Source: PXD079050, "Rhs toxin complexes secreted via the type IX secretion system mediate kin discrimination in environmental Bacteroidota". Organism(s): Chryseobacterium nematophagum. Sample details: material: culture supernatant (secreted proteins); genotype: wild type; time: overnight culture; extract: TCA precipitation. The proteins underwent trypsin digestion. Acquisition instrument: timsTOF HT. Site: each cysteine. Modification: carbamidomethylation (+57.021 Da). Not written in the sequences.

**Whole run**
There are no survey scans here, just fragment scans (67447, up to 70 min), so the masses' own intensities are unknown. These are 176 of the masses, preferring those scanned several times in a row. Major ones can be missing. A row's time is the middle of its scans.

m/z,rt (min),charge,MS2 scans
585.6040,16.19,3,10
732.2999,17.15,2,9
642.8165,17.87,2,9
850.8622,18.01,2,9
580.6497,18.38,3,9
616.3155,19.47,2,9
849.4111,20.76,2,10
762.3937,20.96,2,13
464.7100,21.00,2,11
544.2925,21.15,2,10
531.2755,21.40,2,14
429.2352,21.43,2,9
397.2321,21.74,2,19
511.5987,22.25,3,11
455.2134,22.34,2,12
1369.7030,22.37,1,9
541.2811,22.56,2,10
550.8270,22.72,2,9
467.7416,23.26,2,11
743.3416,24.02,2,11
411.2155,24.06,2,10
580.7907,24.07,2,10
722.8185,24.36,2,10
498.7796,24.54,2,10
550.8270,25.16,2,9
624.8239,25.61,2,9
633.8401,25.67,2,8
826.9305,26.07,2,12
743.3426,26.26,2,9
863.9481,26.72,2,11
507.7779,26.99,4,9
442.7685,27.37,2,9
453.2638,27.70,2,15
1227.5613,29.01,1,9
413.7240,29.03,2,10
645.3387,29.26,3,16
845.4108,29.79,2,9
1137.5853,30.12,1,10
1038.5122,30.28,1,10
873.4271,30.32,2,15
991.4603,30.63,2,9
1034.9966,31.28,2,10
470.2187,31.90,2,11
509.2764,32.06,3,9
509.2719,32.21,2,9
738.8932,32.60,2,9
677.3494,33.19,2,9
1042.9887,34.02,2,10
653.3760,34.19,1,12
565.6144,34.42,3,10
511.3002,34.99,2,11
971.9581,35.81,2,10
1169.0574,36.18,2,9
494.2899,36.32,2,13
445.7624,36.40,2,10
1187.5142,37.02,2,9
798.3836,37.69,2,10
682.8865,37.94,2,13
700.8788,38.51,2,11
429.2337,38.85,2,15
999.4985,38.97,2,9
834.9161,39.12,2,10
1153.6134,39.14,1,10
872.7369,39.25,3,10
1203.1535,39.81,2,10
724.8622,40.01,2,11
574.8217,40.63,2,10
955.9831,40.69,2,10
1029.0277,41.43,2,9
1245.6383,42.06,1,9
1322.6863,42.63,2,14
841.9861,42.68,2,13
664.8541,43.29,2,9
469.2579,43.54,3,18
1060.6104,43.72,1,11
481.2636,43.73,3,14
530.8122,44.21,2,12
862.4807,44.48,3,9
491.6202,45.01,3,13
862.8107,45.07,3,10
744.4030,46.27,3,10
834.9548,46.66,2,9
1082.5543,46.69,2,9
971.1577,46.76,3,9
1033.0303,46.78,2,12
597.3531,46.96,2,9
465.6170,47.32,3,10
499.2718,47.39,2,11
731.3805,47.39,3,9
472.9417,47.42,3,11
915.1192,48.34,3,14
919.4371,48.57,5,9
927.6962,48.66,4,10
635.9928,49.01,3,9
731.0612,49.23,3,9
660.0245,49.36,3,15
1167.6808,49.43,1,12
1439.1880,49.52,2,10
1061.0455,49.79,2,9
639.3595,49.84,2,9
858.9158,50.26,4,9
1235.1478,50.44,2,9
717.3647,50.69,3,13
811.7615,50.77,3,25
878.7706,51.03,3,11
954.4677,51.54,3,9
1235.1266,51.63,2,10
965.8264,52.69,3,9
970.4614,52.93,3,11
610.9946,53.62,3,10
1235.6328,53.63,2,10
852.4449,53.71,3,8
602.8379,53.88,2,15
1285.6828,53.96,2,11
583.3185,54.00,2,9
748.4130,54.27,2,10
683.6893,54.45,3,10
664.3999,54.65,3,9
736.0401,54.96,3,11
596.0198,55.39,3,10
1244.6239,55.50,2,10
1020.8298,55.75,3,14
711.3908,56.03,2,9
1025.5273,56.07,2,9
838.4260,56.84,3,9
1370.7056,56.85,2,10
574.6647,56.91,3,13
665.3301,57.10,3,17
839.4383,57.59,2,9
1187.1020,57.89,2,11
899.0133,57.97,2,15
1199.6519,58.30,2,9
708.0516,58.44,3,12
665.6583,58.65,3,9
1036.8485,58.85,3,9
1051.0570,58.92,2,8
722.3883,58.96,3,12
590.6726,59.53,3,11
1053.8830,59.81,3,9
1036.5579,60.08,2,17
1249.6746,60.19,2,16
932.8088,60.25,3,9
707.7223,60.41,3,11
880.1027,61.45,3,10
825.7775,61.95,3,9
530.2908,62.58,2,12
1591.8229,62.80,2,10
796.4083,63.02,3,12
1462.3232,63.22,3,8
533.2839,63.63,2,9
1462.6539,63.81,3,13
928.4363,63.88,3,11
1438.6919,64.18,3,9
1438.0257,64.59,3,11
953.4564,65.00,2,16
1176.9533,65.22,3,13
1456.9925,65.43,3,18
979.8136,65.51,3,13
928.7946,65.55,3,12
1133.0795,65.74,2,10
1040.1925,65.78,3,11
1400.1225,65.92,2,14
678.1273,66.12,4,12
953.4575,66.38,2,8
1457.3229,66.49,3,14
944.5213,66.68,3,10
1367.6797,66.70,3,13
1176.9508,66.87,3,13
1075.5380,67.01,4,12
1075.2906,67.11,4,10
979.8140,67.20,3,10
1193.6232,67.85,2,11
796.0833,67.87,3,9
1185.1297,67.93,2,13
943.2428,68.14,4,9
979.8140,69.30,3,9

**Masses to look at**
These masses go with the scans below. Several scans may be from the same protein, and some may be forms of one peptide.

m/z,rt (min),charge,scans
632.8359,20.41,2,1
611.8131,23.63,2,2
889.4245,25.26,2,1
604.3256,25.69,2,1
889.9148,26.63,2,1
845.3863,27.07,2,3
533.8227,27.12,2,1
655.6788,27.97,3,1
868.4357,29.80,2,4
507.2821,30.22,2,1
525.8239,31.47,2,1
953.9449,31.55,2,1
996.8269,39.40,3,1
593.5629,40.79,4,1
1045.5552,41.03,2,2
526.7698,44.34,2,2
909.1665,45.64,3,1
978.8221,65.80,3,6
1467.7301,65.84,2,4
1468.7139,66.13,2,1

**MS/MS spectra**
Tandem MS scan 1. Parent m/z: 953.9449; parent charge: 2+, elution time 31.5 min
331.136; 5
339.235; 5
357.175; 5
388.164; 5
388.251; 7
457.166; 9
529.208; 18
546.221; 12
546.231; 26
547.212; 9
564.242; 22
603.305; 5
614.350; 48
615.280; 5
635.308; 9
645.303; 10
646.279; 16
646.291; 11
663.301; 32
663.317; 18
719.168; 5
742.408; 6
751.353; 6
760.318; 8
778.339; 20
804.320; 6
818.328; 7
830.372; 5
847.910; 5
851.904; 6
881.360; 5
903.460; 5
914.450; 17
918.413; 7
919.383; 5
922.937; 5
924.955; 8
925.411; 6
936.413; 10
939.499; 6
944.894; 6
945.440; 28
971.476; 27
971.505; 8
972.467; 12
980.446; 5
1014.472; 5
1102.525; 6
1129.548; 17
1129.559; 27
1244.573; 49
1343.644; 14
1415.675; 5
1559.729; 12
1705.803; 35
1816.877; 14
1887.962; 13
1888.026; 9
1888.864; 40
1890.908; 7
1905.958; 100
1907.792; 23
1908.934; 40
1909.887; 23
Annotated peaks: 388.251 = y4; 614.350 = y6 +PE; 742.408 = y7 +Q; 914.450 = y9 +GD; 971.476 = y10 +G; 1129.548 = y12 +GT; 1244.573 = y13 +D; 1343.644 = y14 +V; 751.353 = y16 2+ +SA; 1705.803 = y18 +FG; 564.242 = b6; 663.317 = b7 +V; 778.339 = b8 +D; 936.413 = b10 +GT; 331.136 = b3-H2O; 388.164 = b4-H2O; 546.231 = b6-H2O; 547.212 = b6-NH3; 645.303 = b7-H2O; 646.279 = b7-NH3; 760.318 = b8-H2O; 818.328 = b9-NH3; 919.383 = b10-NH3; 945.440 = precursor-NH3 2+
Ranking:
#1 SNFGSAVDGTGGDQPEGALK (high, 99%)

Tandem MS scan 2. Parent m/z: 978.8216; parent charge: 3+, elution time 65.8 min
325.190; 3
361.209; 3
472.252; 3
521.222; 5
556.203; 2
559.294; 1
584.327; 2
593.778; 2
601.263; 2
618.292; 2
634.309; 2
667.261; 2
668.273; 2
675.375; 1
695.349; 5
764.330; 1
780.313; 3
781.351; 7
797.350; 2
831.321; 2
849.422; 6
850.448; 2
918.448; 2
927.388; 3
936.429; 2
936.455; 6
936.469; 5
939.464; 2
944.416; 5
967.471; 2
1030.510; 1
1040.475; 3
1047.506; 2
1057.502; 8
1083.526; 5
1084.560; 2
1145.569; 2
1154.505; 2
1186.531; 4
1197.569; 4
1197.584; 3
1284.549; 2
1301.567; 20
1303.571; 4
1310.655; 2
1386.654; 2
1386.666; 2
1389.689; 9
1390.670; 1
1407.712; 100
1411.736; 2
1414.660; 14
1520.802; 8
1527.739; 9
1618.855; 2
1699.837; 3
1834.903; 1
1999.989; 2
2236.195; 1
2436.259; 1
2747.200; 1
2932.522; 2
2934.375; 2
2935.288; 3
Annotated peaks: 361.209 = y3 +VDK; 675.375 = y6 +NSI; 849.422 = y8 +SS; 936.469 = y9 +S; 1083.526 = y10 +F; 1197.569 = y11 +N; 1310.655 = y12 +L; 1407.712 = y13 +P; 1520.802 = y14 +I; 939.464 = y17 2+ +EDI; 618.292 = b5; 781.351 = b6 +Y; 944.416 = b7 +Y; 1057.502 = b8 +I; 1186.531 = b9 +E; 1301.567 = b10 +D; 1414.660 = b11 +I; 1527.739 = b12 +I; 918.448 = y9-H2O; 1389.689 = y13-H2O; 1390.670 = y13-NH3; 695.349 = y13-H2O 2+; 601.263 = b5-NH3; 764.330 = b6-NH3; 927.388 = b7-NH3; 1040.475 = b8-NH3; 1284.549 = b10-NH3; 1834.903 = b15-NH3; 1386.654 = a11; 325.190 = internal PLN; 472.252 = internal PLNF; 521.222 = internal YIED; 556.203 = internal DNYY
Ranking:
#1 IFQDNYYIEDIIPLNFSSSNSIVDK (high, 99%)

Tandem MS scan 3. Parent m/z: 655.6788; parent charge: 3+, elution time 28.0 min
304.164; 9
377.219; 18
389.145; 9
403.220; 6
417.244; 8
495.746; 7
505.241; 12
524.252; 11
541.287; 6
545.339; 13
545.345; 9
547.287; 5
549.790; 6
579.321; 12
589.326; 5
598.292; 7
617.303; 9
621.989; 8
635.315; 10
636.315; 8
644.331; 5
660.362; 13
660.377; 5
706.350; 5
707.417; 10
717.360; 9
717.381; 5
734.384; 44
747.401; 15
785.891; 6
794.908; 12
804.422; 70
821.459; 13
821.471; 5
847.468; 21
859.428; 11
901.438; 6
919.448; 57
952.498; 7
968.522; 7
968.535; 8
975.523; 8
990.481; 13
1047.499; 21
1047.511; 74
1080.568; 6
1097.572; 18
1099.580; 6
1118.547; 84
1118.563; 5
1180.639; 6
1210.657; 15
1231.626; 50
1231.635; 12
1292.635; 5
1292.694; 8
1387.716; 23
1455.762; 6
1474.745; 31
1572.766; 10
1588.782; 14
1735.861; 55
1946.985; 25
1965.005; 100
Annotated peaks: 304.164 = y2 +ER; 417.244 = y3 +I; 545.339 = y4 +K; 660.362 = y5 +D; 747.401 = y6 +S; 804.422 = y7 +G; 919.448 = y8 +D; 990.481 = y9 +A; 495.746 = y9 2+; 1047.511 = y10 +G; 524.252 = y10 2+; 1118.547 = y11 +A; 1231.626 = y12 +I; 1387.716 = y14 +GV; 1474.745 = y15 +S; 1588.782 = y16 +N; 794.908 = y16 2+; 1735.861 = y17 +F; 621.989 = y18 3+ +K; 377.219 = b3 +TKF; 635.315 = b6 +NSG; 734.384 = b7 +V; 847.468 = b8 +I; 975.523 = b10 +AG; 901.438 = y8-H2O; 785.891 = y16-H2O 2+; 859.428 = y17-H2O 2+; 617.303 = b6-H2O; 717.360 = b7-NH3; 644.331 = b14-H2O 2+; 1965.005 = precursor; 636.315 = b6 13C
Ranking:
#1 TKFNSGVIAGADGSDKIER (high, 99%)
Further peaks fit a co-eluting peptide: VIEFNKEFKR (2+), giving 579.321 = y4; 707.417 = y5; 821.459 = y6; 968.535 = y7; 1097.572 = y8; 1210.657 = y9

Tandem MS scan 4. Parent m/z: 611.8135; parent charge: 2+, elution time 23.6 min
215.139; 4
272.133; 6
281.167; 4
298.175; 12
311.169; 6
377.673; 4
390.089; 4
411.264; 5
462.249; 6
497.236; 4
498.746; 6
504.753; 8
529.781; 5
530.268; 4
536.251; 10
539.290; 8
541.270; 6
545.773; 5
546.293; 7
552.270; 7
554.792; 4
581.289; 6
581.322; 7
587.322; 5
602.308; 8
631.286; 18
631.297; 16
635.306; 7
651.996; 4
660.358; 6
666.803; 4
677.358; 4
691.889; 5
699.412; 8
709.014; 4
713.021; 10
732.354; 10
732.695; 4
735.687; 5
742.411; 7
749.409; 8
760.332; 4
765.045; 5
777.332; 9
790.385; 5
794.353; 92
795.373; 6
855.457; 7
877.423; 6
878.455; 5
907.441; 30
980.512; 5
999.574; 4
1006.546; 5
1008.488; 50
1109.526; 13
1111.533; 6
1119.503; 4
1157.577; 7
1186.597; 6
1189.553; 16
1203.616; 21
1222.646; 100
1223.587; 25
Annotated peaks: 631.286 = y5; 794.353 = y6 +Y; 907.441 = y7 +I; 1008.488 = y8 +T; 504.753 = y8 2+; 1109.526 = y9 +T; 215.139 = b2 +IT; 272.133 = y2-NH3; 777.332 = y6-NH3; 298.175 = b3-H2O; 411.264 = b4-H2O
Ranking:
#1 ITTIYNNNNR (high, 99%)

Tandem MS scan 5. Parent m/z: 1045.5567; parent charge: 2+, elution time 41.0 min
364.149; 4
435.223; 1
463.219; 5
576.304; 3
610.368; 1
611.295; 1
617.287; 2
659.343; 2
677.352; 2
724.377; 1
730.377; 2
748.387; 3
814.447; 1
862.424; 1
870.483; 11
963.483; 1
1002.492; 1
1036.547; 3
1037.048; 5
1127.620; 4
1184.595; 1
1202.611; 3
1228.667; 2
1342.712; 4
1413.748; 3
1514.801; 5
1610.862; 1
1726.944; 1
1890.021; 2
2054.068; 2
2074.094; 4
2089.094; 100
Annotated peaks: 610.368 = y5; 870.483 = y7 +PY; 1127.620 = y10 +GSI; 1228.667 = y11 +T; 1342.712 = y12 +N; 1413.748 = y13 +A; 1514.801 = y14 +T; 814.447 = y15 2+ +L; 1726.944 = y16 +V; 1890.021 = y17 +Y; 364.149 = b3 +EAY; 463.219 = b4 +V; 576.304 = b5 +L; 677.352 = b6 +T; 748.387 = b7 +A; 862.424 = b8 +N; 963.483 = b9 +T; 1610.862 = y15-NH3; 659.343 = b6-H2O; 730.377 = b7-H2O; 1002.492 = b10-H2O; 1202.611 = b12-H2O; 435.223 = a4; 1036.547 = precursor-H2O 2+; 1037.048 = precursor-NH3 2+; 611.295 = internal PYNHV; 724.377 = internal PYNHVI
Ranking:
#1 EAYVLTANTGSIPYNHVIK (high, 99%)

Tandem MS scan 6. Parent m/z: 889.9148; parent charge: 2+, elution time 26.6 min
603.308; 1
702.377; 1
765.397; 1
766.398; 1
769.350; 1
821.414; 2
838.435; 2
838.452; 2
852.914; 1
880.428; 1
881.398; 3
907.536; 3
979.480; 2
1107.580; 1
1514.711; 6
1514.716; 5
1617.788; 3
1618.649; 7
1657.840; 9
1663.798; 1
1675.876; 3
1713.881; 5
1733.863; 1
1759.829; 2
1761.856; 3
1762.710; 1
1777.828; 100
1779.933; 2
Annotated peaks: 603.308 = y5; 702.377 = y6 +V; 979.480 = y8 +YN; 1107.580 = y9 +K; 1514.711 = y12 +YEN[+0.9840]; 881.398 = precursor-NH3 2+
Ranking:
#1 TYYEN[+0.9840]KYNVNNVEK (fairly high, 85%)

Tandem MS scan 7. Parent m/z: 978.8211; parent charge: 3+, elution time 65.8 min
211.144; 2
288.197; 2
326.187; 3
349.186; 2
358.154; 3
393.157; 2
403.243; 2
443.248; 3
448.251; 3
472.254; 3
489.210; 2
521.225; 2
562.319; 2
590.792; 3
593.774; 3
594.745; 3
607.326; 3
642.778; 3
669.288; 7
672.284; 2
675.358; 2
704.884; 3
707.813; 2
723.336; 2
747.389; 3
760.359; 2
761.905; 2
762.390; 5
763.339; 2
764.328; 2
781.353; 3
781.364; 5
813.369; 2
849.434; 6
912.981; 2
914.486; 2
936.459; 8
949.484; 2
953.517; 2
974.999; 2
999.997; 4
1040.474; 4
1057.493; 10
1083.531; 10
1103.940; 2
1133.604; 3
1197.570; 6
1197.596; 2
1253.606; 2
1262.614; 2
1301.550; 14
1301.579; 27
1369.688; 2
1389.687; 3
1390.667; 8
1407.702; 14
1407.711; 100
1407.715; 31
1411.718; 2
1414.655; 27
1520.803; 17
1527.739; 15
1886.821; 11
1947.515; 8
The same precursor as scan 2 and at about the same time. The peaks in common include that scan's b11, b12, y8, y9, y10, y11, y13 and y14.
Annotated peaks: 675.358 = y6; 762.390 = y7 +S; 849.434 = y8 +S; 936.459 = y9 +S; 1083.531 = y10 +F; 1197.570 = y11 +N; 1407.711 = y13 +PL; 1520.803 = y14 +I; 781.353 = b6; 1057.493 = b8 +YI; 1301.579 = b10 +ED; 1414.655 = b11 +I; 1527.739 = b12 +I; 1389.687 = y13-H2O; 1390.667 = y13-NH3; 763.339 = b6-H2O; 764.328 = b6-NH3; 1040.474 = b8-NH3; 211.144 = internal IP; 472.254 = internal PLNF; 521.225 = internal YIED
Ranking:
#1 IFQDNYYIEDIIPLNFSSSNSIVDK (fairly high, 90%)

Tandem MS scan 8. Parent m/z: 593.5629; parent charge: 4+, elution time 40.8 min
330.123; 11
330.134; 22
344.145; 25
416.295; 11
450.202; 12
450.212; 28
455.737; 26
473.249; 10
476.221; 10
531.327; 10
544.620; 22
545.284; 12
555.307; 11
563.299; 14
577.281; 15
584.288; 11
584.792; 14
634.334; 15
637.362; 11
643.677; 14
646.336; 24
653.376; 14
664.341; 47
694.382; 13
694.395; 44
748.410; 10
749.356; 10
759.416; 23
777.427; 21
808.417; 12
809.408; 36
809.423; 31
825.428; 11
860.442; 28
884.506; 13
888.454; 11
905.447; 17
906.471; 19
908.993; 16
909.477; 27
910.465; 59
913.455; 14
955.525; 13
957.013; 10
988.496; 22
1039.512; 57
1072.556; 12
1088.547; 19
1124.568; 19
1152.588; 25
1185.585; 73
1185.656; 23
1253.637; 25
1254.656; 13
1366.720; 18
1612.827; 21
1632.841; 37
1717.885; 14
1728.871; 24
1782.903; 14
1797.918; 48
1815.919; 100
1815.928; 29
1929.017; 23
Annotated peaks: 416.295 = y3 +RIK; 531.327 = y4 +D; 694.382 = y5 +Y; 809.408 = y6 +D; 910.465 = y7 +T; 455.737 = y7 2+; 1039.512 = y8 +E; 1152.588 = y9 +L; 1253.637 = y10 +T; 1366.720 = y11 +I; 544.620 = y13 3+ +HQ; 1815.928 = y15 +PS; 1929.017 = y16 +I; 643.677 = y16 3+; 344.145 = b3 +IDD; 1797.918 = y15-H2O; 450.212 = internal PSHQ; 664.341 = internal PSHQIT
Ranking:
#1 IDDVIPSHQITLETDYDRIK (high, 99%)

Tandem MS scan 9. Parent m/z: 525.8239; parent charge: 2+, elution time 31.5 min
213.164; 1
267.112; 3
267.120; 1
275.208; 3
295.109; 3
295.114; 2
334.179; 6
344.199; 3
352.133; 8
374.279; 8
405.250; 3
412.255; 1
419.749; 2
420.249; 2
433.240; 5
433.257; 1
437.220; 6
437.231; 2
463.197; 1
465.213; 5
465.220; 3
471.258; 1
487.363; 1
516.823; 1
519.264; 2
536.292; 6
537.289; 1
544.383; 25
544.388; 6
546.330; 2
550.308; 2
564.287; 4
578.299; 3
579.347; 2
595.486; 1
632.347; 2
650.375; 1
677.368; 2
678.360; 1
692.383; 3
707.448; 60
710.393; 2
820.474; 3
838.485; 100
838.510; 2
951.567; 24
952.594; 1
Annotated peaks: 275.208 = y2 +KK; 374.279 = y3 +V; 487.363 = y4 +I; 544.383 = y5 +G; 707.448 = y6 +Y; 838.485 = y7 +M; 419.749 = y7 2+; 951.567 = y8 +L; 344.199 = b3 +VLM; 564.287 = b5 +YG; 677.368 = b6 +I; 536.292 = a5; 516.823 = precursor-H2O 2+; 295.109 = internal MY; 334.179 = internal YGI; 352.133 = internal MYG; 465.220 = internal LMYG
Ranking:
#1 VLMYGIVKK (high, 99%)

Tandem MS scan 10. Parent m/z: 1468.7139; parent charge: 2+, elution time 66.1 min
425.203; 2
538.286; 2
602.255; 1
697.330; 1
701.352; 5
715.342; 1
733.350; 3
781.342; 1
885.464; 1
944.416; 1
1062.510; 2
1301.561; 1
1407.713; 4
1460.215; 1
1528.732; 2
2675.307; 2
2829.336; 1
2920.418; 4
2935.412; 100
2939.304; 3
Annotated peaks: 2675.307 = y23; 781.342 = b6; 944.416 = b7 +Y; 1301.561 = b10 +IED; 2935.412 = precursor
Ranking:
#1 IFQDNYYIEDIIPLN[+0.9840]FSSSNSIVDK with an M+1 precursor (very low, 10%)
#2 IFQDN[+0.9840]YYIEDIIPLNFSSSNSIVDK with an M+1 precursor (very low, 10%)
#3 IFQDNYYIEDIIPLN[+0.9840]FSSSN[+0.9840]SIVDK (very low, 10%)

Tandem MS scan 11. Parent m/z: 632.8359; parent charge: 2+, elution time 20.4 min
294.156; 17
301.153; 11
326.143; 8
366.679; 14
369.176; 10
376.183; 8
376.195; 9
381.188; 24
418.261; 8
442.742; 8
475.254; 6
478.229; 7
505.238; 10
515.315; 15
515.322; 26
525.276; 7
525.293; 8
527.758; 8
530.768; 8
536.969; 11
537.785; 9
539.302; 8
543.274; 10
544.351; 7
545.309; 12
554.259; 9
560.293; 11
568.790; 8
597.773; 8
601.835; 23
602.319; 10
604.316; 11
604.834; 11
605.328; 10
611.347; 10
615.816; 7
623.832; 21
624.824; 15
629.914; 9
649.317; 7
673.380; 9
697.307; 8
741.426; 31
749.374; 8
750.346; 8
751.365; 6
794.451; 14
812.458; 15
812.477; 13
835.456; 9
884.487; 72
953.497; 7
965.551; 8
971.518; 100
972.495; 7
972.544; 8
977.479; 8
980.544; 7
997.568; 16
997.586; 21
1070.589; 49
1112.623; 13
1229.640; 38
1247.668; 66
Annotated peaks: 418.261 = y4; 515.322 = y5 +P; 673.380 = y7 +AS; 884.487 = y9 +PN; 442.742 = y9 2+; 971.518 = y10 +S; 1070.589 = y11 +V; 604.316 = y12 2+ +H; 294.156 = b3 +GHV; 381.188 = b4 +S; 750.346 = b8; 953.497 = y10-H2O; 366.679 = b8-H2O 2+; 623.832 = precursor-H2O 2+; 554.259 = internal PNASPS
Ranking:
#1 GHVSPNASPSALK (high, 99%)

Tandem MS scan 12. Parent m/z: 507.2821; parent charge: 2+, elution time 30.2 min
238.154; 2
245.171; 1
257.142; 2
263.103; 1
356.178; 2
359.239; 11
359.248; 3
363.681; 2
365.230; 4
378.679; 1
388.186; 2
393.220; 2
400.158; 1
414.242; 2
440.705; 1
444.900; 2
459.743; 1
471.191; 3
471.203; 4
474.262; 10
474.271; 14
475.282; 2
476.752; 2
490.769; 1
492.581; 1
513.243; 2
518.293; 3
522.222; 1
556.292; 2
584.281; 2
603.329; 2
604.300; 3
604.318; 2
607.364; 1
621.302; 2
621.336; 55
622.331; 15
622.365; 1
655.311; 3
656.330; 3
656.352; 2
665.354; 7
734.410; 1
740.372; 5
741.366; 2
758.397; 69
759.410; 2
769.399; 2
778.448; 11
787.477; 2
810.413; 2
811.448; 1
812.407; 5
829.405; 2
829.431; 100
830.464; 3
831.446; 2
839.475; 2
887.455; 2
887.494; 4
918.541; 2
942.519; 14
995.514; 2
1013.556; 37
Annotated peaks: 359.239 = y3 +IAR; 474.271 = y4 +D; 621.336 = y5 +F; 758.397 = y6 +H; 829.431 = y7 +A; 942.519 = y8 +I; 393.220 = b4; 655.311 = b6 +FD; 603.329 = y5-H2O; 604.318 = y5-NH3; 740.372 = y6-H2O; 741.366 = y6-NH3; 812.407 = y7-NH3; 238.154 = b3-H2O; 365.230 = a4; 1013.556 = precursor; 263.103 = internal FD; 513.243 = internal HFDI
Ranking:
#1 AIAHFDIAR (high, 99%)

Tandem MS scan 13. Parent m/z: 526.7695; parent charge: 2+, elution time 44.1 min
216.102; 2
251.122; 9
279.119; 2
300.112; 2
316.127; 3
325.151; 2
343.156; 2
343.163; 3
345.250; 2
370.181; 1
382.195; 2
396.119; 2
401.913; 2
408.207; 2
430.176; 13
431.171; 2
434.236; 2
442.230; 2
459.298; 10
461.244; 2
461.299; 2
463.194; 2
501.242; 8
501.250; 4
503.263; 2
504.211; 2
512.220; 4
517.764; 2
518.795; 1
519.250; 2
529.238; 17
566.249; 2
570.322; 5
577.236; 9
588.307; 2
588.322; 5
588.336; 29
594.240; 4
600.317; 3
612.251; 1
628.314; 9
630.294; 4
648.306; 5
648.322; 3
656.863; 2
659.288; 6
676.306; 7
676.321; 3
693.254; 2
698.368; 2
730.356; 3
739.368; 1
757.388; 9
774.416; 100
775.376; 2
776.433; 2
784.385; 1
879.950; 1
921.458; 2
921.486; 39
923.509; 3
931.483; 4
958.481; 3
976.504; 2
Annotated peaks: 345.250 = y3 +VVK; 459.298 = y4 +N; 588.336 = y5 +E; 774.416 = y6 +W; 921.486 = y7 +F; 461.244 = y7 2+; 279.119 = b2 +MF; 594.240 = b4 +WE; 570.322 = y5-H2O; 757.388 = y6-NH3; 251.122 = a2; 566.249 = a4; 517.764 = precursor-H2O 2+; 316.127 = internal WE; 325.151 = internal ENV-H2O; 343.163 = internal ENV; 430.176 = internal WEN; 442.230 = internal ENVV; 529.238 = internal WENV
Ranking:
#1 MFWENVVK (high, 99%)

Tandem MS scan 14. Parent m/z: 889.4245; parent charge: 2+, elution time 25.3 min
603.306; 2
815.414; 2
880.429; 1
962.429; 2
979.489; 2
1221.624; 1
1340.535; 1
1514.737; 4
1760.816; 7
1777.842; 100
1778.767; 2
Annotated peaks: 603.306 = y5; 979.489 = y8 +YNV; 1221.624 = y10 +NK; 962.429 = b7; 880.429 = precursor-H2O 2+; 1777.842 = precursor
Ranking:
#1 TYYENKYNVNNVEK (fairly high, 90%)

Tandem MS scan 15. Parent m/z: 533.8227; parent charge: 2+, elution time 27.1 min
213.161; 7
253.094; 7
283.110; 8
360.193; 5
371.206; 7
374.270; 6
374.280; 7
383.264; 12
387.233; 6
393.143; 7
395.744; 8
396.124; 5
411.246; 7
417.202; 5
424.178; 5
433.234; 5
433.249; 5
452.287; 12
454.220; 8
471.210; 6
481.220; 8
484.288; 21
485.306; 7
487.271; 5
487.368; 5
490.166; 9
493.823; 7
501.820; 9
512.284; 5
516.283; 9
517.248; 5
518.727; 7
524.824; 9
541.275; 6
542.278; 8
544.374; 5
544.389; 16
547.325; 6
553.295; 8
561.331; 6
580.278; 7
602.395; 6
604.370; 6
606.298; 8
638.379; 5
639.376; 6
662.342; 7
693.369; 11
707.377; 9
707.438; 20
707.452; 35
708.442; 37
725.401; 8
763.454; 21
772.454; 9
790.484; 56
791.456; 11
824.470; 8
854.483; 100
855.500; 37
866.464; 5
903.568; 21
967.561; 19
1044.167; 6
Relative to scan 9, the neutral mass is about 16.00 Da heavier. Recurring here: scan 9's y3, y4, y5 and y6. Moved by the same mass: scan 9's b3 to 360.193, b5 to 580.278, b6 to 693.369, y7 to 854.483, y8 to 967.561.
Annotated peaks: 374.280 = y3 +VKK; 487.368 = y4 +I; 544.389 = y5 +G; 707.438 = y6 +Y; 854.483 = y7 +M[+15.9949]; 967.561 = y8 +L; 484.288 = y8 2+; 213.161 = b2 +VL; 360.193 = b3 +M[+15.9949]; 580.278 = b5 +YG; 693.369 = b6 +I; 790.484 = y7-CH4SO; 903.568 = y8-CH4SO; 452.287 = y8-CH4SO 2+; 516.283 = b5-CH4SO; 501.820 = precursor-CH4SO 2+; 524.824 = precursor-H2O 2+; 433.249 = internal YGIV
Ranking:
#1 VLM[+15.9949]YGIVKK (high, 99%)

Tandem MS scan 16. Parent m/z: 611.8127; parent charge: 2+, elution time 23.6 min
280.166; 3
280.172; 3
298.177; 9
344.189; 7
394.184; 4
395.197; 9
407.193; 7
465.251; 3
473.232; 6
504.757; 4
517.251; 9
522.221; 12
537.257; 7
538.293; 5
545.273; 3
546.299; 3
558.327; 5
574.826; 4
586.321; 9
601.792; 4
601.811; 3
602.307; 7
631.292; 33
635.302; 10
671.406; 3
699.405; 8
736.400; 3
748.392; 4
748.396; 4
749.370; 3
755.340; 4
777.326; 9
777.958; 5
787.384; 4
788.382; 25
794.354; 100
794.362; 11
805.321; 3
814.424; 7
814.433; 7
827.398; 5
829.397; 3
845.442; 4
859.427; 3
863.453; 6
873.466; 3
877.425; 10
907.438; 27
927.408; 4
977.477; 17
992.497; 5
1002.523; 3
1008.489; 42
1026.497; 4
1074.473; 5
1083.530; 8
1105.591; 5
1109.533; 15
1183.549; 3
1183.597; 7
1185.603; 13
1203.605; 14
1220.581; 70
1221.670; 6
The same precursor as scan 4 and at about the same time. Shared peaks include that scan's y5, y6, y7, y8 and y9.
Annotated peaks: 517.251 = y4; 631.292 = y5 +N; 794.354 = y6 +Y; 907.438 = y7 +I; 1008.489 = y8 +T; 1109.533 = y9 +T; 777.326 = y6-NH3; 298.177 = b3-H2O
Ranking:
#1 ITTIYNNNNR (high, 99%)
Further peaks fit a co-eluting peptide: HGAQSFGAGNFK (2+), giving 394.184 = b4; 927.408 = b10; 1026.497 = y10; 1074.473 = b11; 1083.530 = y11

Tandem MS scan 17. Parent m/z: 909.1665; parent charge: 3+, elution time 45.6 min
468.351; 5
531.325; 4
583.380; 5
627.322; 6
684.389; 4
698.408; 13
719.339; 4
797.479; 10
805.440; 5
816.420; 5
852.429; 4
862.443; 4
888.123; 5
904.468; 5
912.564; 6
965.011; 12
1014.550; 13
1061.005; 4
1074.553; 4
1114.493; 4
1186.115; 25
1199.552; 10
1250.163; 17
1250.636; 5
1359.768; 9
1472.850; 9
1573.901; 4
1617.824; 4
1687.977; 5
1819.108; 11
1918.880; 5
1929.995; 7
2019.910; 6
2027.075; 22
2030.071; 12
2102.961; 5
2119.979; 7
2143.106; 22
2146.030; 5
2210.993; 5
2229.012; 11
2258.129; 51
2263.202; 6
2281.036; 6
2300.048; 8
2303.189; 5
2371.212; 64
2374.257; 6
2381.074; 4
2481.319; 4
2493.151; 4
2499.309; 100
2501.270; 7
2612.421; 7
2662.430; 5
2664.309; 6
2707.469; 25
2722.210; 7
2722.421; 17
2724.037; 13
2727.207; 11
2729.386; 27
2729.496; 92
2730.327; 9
Annotated peaks: 531.325 = y4; 627.322 = y10 2+; 816.420 = y13 2+ +HQI; 965.011 = y16 2+ +IPS; 1014.550 = y17 2+ +V; 2143.106 = y18 +D; 2258.129 = y19 +D; 2371.212 = y20 +I; 1186.115 = y20 2+; 2499.309 = y21 +K; 1250.163 = y21 2+; 2612.421 = y22 +I; 468.351 = b4; 583.380 = b5 +D; 698.408 = b6 +D; 797.479 = b7 +V; 1359.768 = b12; 1472.850 = b13 +I; 1573.901 = b14 +T; 2481.319 = y21-H2O
Ranking:
#1 IIKIDDVIPSHQITLETDYDRIK (high, 99%)

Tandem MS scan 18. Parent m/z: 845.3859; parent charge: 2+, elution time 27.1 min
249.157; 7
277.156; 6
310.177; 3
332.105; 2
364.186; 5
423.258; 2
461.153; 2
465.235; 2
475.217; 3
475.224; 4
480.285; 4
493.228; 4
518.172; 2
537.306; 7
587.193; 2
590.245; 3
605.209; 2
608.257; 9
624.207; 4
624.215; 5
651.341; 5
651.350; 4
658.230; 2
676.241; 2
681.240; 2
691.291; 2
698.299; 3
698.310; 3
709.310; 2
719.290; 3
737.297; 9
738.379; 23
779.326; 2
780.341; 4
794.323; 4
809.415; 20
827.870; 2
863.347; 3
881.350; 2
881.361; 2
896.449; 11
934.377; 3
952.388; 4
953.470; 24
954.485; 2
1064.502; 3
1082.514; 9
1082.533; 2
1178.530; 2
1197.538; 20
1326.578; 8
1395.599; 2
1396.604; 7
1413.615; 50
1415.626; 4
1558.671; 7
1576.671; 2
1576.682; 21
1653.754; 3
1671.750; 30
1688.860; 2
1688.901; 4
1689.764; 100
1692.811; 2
Annotated peaks: 310.177 = y2 +YK; 423.258 = y3 +L; 480.285 = y4 +G; 537.306 = y5 +G; 651.350 = y6 +N; 738.379 = y7 +S; 809.415 = y8 +A; 896.449 = y9 +S; 953.470 = y10 +G; 1082.514 = y11 +E; 1197.538 = y12 +D; 1326.578 = y13 +E; 1413.615 = y14 +S; 1576.671 = y15 +Y; 277.156 = b2 +IY; 364.186 = b3 +S; 493.228 = b4 +E; 608.257 = b5 +D; 737.297 = b6 +E; 794.323 = b7 +G; 881.350 = b8 +S; 952.388 = b9 +A; 1064.502 = y11-H2O; 1395.599 = y14-H2O; 1396.604 = y14-NH3; 698.310 = y14-H2O 2+; 1558.671 = y15-H2O; 780.341 = y15-NH3 2+; 475.217 = b4-H2O; 590.245 = b5-H2O; 719.290 = b6-H2O; 863.347 = b8-H2O; 934.377 = b9-H2O; 249.157 = a2; 465.235 = a4; 709.310 = a6; 1689.764 = precursor; 461.153 = internal SEDE
Ranking:
#1 IYSEDEGSASNGGLYK (high, 99%)

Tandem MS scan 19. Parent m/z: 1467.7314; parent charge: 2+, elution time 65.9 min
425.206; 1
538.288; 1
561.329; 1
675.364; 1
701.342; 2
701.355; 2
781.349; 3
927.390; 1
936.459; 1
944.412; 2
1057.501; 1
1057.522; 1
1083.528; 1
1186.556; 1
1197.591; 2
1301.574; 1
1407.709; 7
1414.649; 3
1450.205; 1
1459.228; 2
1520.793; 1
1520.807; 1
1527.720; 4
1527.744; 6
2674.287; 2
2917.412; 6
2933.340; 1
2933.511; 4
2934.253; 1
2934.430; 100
Same neutral mass as scan 2, at another charge and at about the same time. The peaks in common include scan 2's b11, b12, y6, y9, y10, y11, y13 and y14.
Annotated peaks: 561.329 = y5; 675.364 = y6 +N; 936.459 = y9 +SSS; 1083.528 = y10 +F; 1197.591 = y11 +N; 1407.709 = y13 +PL; 1520.793 = y14 +I; 2674.287 = y23; 781.349 = b6; 944.412 = b7 +Y; 1057.501 = b8 +I; 1186.556 = b9 +E; 1301.574 = b10 +D; 1414.649 = b11 +I; 1527.744 = b12 +I; 927.390 = b7-NH3; 1459.228 = precursor-NH3 2+; 2934.430 = precursor
Ranking:
#1 IFQDNYYIEDIIPLNFSSSNSIVDK (high, 99%)

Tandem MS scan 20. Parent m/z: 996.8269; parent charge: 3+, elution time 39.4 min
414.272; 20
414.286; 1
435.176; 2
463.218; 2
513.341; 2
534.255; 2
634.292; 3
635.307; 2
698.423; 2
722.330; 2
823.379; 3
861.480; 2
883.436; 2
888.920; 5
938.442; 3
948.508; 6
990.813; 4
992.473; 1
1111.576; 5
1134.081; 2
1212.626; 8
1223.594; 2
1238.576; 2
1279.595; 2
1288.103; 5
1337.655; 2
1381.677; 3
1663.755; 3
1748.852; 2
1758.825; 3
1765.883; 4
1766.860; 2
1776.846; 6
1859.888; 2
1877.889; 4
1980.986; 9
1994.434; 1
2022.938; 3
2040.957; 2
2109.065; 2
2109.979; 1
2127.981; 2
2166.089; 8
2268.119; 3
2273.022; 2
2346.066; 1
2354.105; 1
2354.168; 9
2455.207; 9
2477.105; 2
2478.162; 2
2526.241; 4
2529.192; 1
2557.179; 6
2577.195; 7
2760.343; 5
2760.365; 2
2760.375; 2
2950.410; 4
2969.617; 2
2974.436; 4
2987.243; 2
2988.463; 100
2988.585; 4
Annotated peaks: 414.272 = y4; 513.341 = y5 +V; 698.423 = y7 +NA; 861.480 = y8 +Y; 948.508 = y9 +S; 1111.576 = y10 +Y; 1212.626 = y11 +T; 1765.883 = y16; 883.436 = y16 2+; 1980.986 = y18 +SK; 2109.065 = y19 +Q; 2166.089 = y20 +G; 1134.081 = y21 2+ +T; 2354.168 = y22 +S; 2455.207 = y23 +T; 2526.241 = y24 +A; 2760.343 = y26 +SF; 463.218 = b4; 534.255 = b5 +A; 635.307 = b6 +T; 722.330 = b7 +S; 823.379 = b8 +T; 1223.594 = b12; 1663.755 = b16; 1776.846 = b17 +I; 888.920 = b17 2+; 1877.889 = b18 +T; 2040.957 = b19 +Y; 2127.981 = b20 +S; 1238.576 = b23 2+ +YNA; 1288.103 = b24 2+ +V; 1748.852 = y16-NH3; 1758.825 = b17-H2O; 1859.888 = b18-H2O; 2022.938 = b19-H2O; 2109.979 = b20-H2O; 2273.022 = b21-H2O; 2557.179 = b24-H2O; 1279.595 = b24-NH3 2+; 990.813 = precursor-H2O 3+; 2988.463 = precursor
Ranking:
#1 VESFATSTGQSKPDNNITYSYNAVPLGK (high, 99%)

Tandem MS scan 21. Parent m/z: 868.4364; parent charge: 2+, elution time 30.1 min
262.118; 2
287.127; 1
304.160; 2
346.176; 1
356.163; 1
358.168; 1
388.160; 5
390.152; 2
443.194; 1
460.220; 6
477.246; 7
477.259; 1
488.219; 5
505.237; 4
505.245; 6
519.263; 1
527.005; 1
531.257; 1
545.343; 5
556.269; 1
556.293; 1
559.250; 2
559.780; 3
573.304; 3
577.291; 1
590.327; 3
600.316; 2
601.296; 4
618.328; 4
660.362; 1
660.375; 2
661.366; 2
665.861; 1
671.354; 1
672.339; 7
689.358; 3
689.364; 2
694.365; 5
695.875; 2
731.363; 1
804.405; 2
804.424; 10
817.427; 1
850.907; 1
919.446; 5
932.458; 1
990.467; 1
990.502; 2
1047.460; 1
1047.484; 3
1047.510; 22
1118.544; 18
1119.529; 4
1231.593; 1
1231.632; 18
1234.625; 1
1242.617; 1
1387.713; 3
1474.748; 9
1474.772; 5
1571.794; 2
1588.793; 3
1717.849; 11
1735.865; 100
Against scan 3, this peptide measures about 229.16 Da lighter. The peaks in common include scan 3's y8, y9, y10, y11, y12, y14, y15 and y16. Shifted by that mass: scan 3's b7 to 505.237 (b5 here).
Annotated peaks: 304.160 = y2 +ER; 545.343 = y4 +KI; 660.362 = y5 +D; 804.424 = y7 +GS; 919.446 = y8 +D; 460.220 = y8 2+; 990.502 = y9 +A; 1047.510 = y10 +G; 1118.544 = y11 +A; 559.780 = y11 2+; 1231.632 = y12 +I; 665.861 = y13 2+ +V; 1387.713 = y14 +G; 694.365 = y14 2+; 1474.748 = y15 +S; 1588.793 = y16 +N; 262.118 = b2 +FN; 505.237 = b5 +SGV; 618.328 = b6 +I; 689.364 = b7 +A; 817.427 = b9 +GA; 932.458 = b10 +D; 1571.794 = y16-NH3; 388.160 = b4-H2O; 488.219 = b5-NH3; 600.316 = b6-H2O; 601.296 = b6-NH3; 671.354 = b7-H2O; 672.339 = b7-NH3; 477.246 = a5; 661.366 = a7; 1735.865 = precursor
Ranking:
#1 FNSGVIAGADGSDKIER (high, 99%)

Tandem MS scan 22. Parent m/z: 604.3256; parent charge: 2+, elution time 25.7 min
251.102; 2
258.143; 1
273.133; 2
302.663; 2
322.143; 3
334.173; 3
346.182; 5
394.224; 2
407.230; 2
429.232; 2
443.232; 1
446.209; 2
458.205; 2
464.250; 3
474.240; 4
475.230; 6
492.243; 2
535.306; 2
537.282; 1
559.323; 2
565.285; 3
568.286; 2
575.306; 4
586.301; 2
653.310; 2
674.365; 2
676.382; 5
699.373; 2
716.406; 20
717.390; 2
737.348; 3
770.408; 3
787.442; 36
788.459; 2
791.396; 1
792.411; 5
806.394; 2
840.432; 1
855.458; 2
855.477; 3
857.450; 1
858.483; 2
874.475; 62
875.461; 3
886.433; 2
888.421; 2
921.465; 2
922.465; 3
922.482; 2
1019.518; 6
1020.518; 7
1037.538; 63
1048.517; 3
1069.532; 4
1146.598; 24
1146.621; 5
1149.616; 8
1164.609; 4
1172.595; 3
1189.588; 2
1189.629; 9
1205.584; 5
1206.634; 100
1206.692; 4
Annotated peaks: 346.182 = y3 +GNR; 475.230 = y4 +E; 716.406 = y6 +LK; 787.442 = y7 +A; 394.224 = y7 2+; 874.475 = y8 +S; 1037.538 = y9 +Y; 334.173 = b3 +GIY; 492.243 = b5 +SA; 458.205 = y4-NH3; 586.301 = y5-NH3; 699.373 = y6-NH3; 770.408 = y7-NH3; 857.450 = y8-NH3; 429.232 = y8-NH3 2+; 1019.518 = y9-H2O; 1020.518 = y9-NH3; 474.240 = b5-H2O; 464.250 = a5; 251.102 = internal YS; 258.143 = internal KE; 322.143 = internal YSA
Ranking:
#1 GIYSALKEGNR (high, 99%)

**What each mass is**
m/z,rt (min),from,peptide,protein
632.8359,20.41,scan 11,GHVSPNASPSALK,Uncharacterized protein (A0A3M7LFU8)
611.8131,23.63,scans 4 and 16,ITTIYNNNNR,Uncharacterized protein (A0A3M7LFU8)
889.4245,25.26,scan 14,TYYENKYNVNNVEK,Uncharacterized protein (A0A3M7LFU8)
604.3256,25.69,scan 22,GIYSALKEGNR,Uncharacterized protein (A0A3M7LFU8)
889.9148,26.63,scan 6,TYYEN[+0.9840]KYNVNNVEK,Uncharacterized protein (A0A3M7LFU8)
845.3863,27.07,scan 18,IYSEDEGSASNGGLYK,Peptidylprolyl isomerase (A0A3M7L9P6)
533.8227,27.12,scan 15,VLM[+15.9949]YGIVKK,Uncharacterized protein (A0A3M7LFU8)
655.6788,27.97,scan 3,TKFNSGVIAGADGSDKIER,Peptidylprolyl isomerase (A0A3M7L9P6)
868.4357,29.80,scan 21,FNSGVIAGADGSDKIER,Peptidylprolyl isomerase (A0A3M7L9P6)
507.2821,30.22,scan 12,AIAHFDIAR,RagB/SusD family nutrient uptake outer membrane protein (A0A3M7LB72)
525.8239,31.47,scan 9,VLMYGIVKK,Uncharacterized protein (A0A3M7LFU8)
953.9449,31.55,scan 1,SNFGSAVDGTGGDQPEGALK,RagB/SusD family nutrient uptake outer membrane protein (A0A3M7LB72)
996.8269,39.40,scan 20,VESFATSTGQSKPDNNITYSYNAVPLGK,Uncharacterized protein (A0A3M7LFU8)
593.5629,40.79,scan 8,IDDVIPSHQITLETDYDRIK,Peptidylprolyl isomerase (A0A3M7L9P6)
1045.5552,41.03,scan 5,EAYVLTANTGSIPYNHVIK,RagB/SusD family nutrient uptake outer membrane protein (A0A3M7LB72)
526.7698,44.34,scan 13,MFWENVVK,Uncharacterized protein (A0A3M7LFU8)
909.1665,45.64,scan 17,IIKIDDVIPSHQITLETDYDRIK,Peptidylprolyl isomerase (A0A3M7L9P6)
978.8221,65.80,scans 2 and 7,IFQDNYYIEDIIPLNFSSSNSIVDK,Uncharacterized protein (A0A3M7LFU8)
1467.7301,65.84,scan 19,IFQDNYYIEDIIPLNFSSSNSIVDK,Uncharacterized protein (A0A3M7LFU8)
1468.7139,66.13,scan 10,IFQDNYYIEDIIPLN[+0.9840]FSSSNSIVDK with an M+1 precursor (only a guess),"Uncharacterized protein (A0A3M7LFU8), if the peptide is right"

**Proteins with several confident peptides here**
- Scans 1, 5 and 12: 3 peptides of RagB/SusD family nutrient uptake outer membrane protein (D1632_07405, A0A3M7LB72). These scans cover residues 147-155, 325-343 and 441-460 of its 490 residues.
- Scans 2, 4, 6, 7, 9, 11, 13, 14, 15, 16, 19, 20 and 22: 8 peptides of Uncharacterized protein (D1632_04400, A0A3M7LFU8). These scans cover residues 366-375, 407-442, 452-459, 461-488, 494-507, 523-535 and 542-550 of its 563 residues. Scan 10 may belong here too.
- Scans 3, 8, 17, 18 and 21: 5 peptides of Peptidylprolyl isomerase (D1632_14250, A0A3M7L9P6). These scans cover residues 222-237, 333-351 and 386-408 of its 455 residues.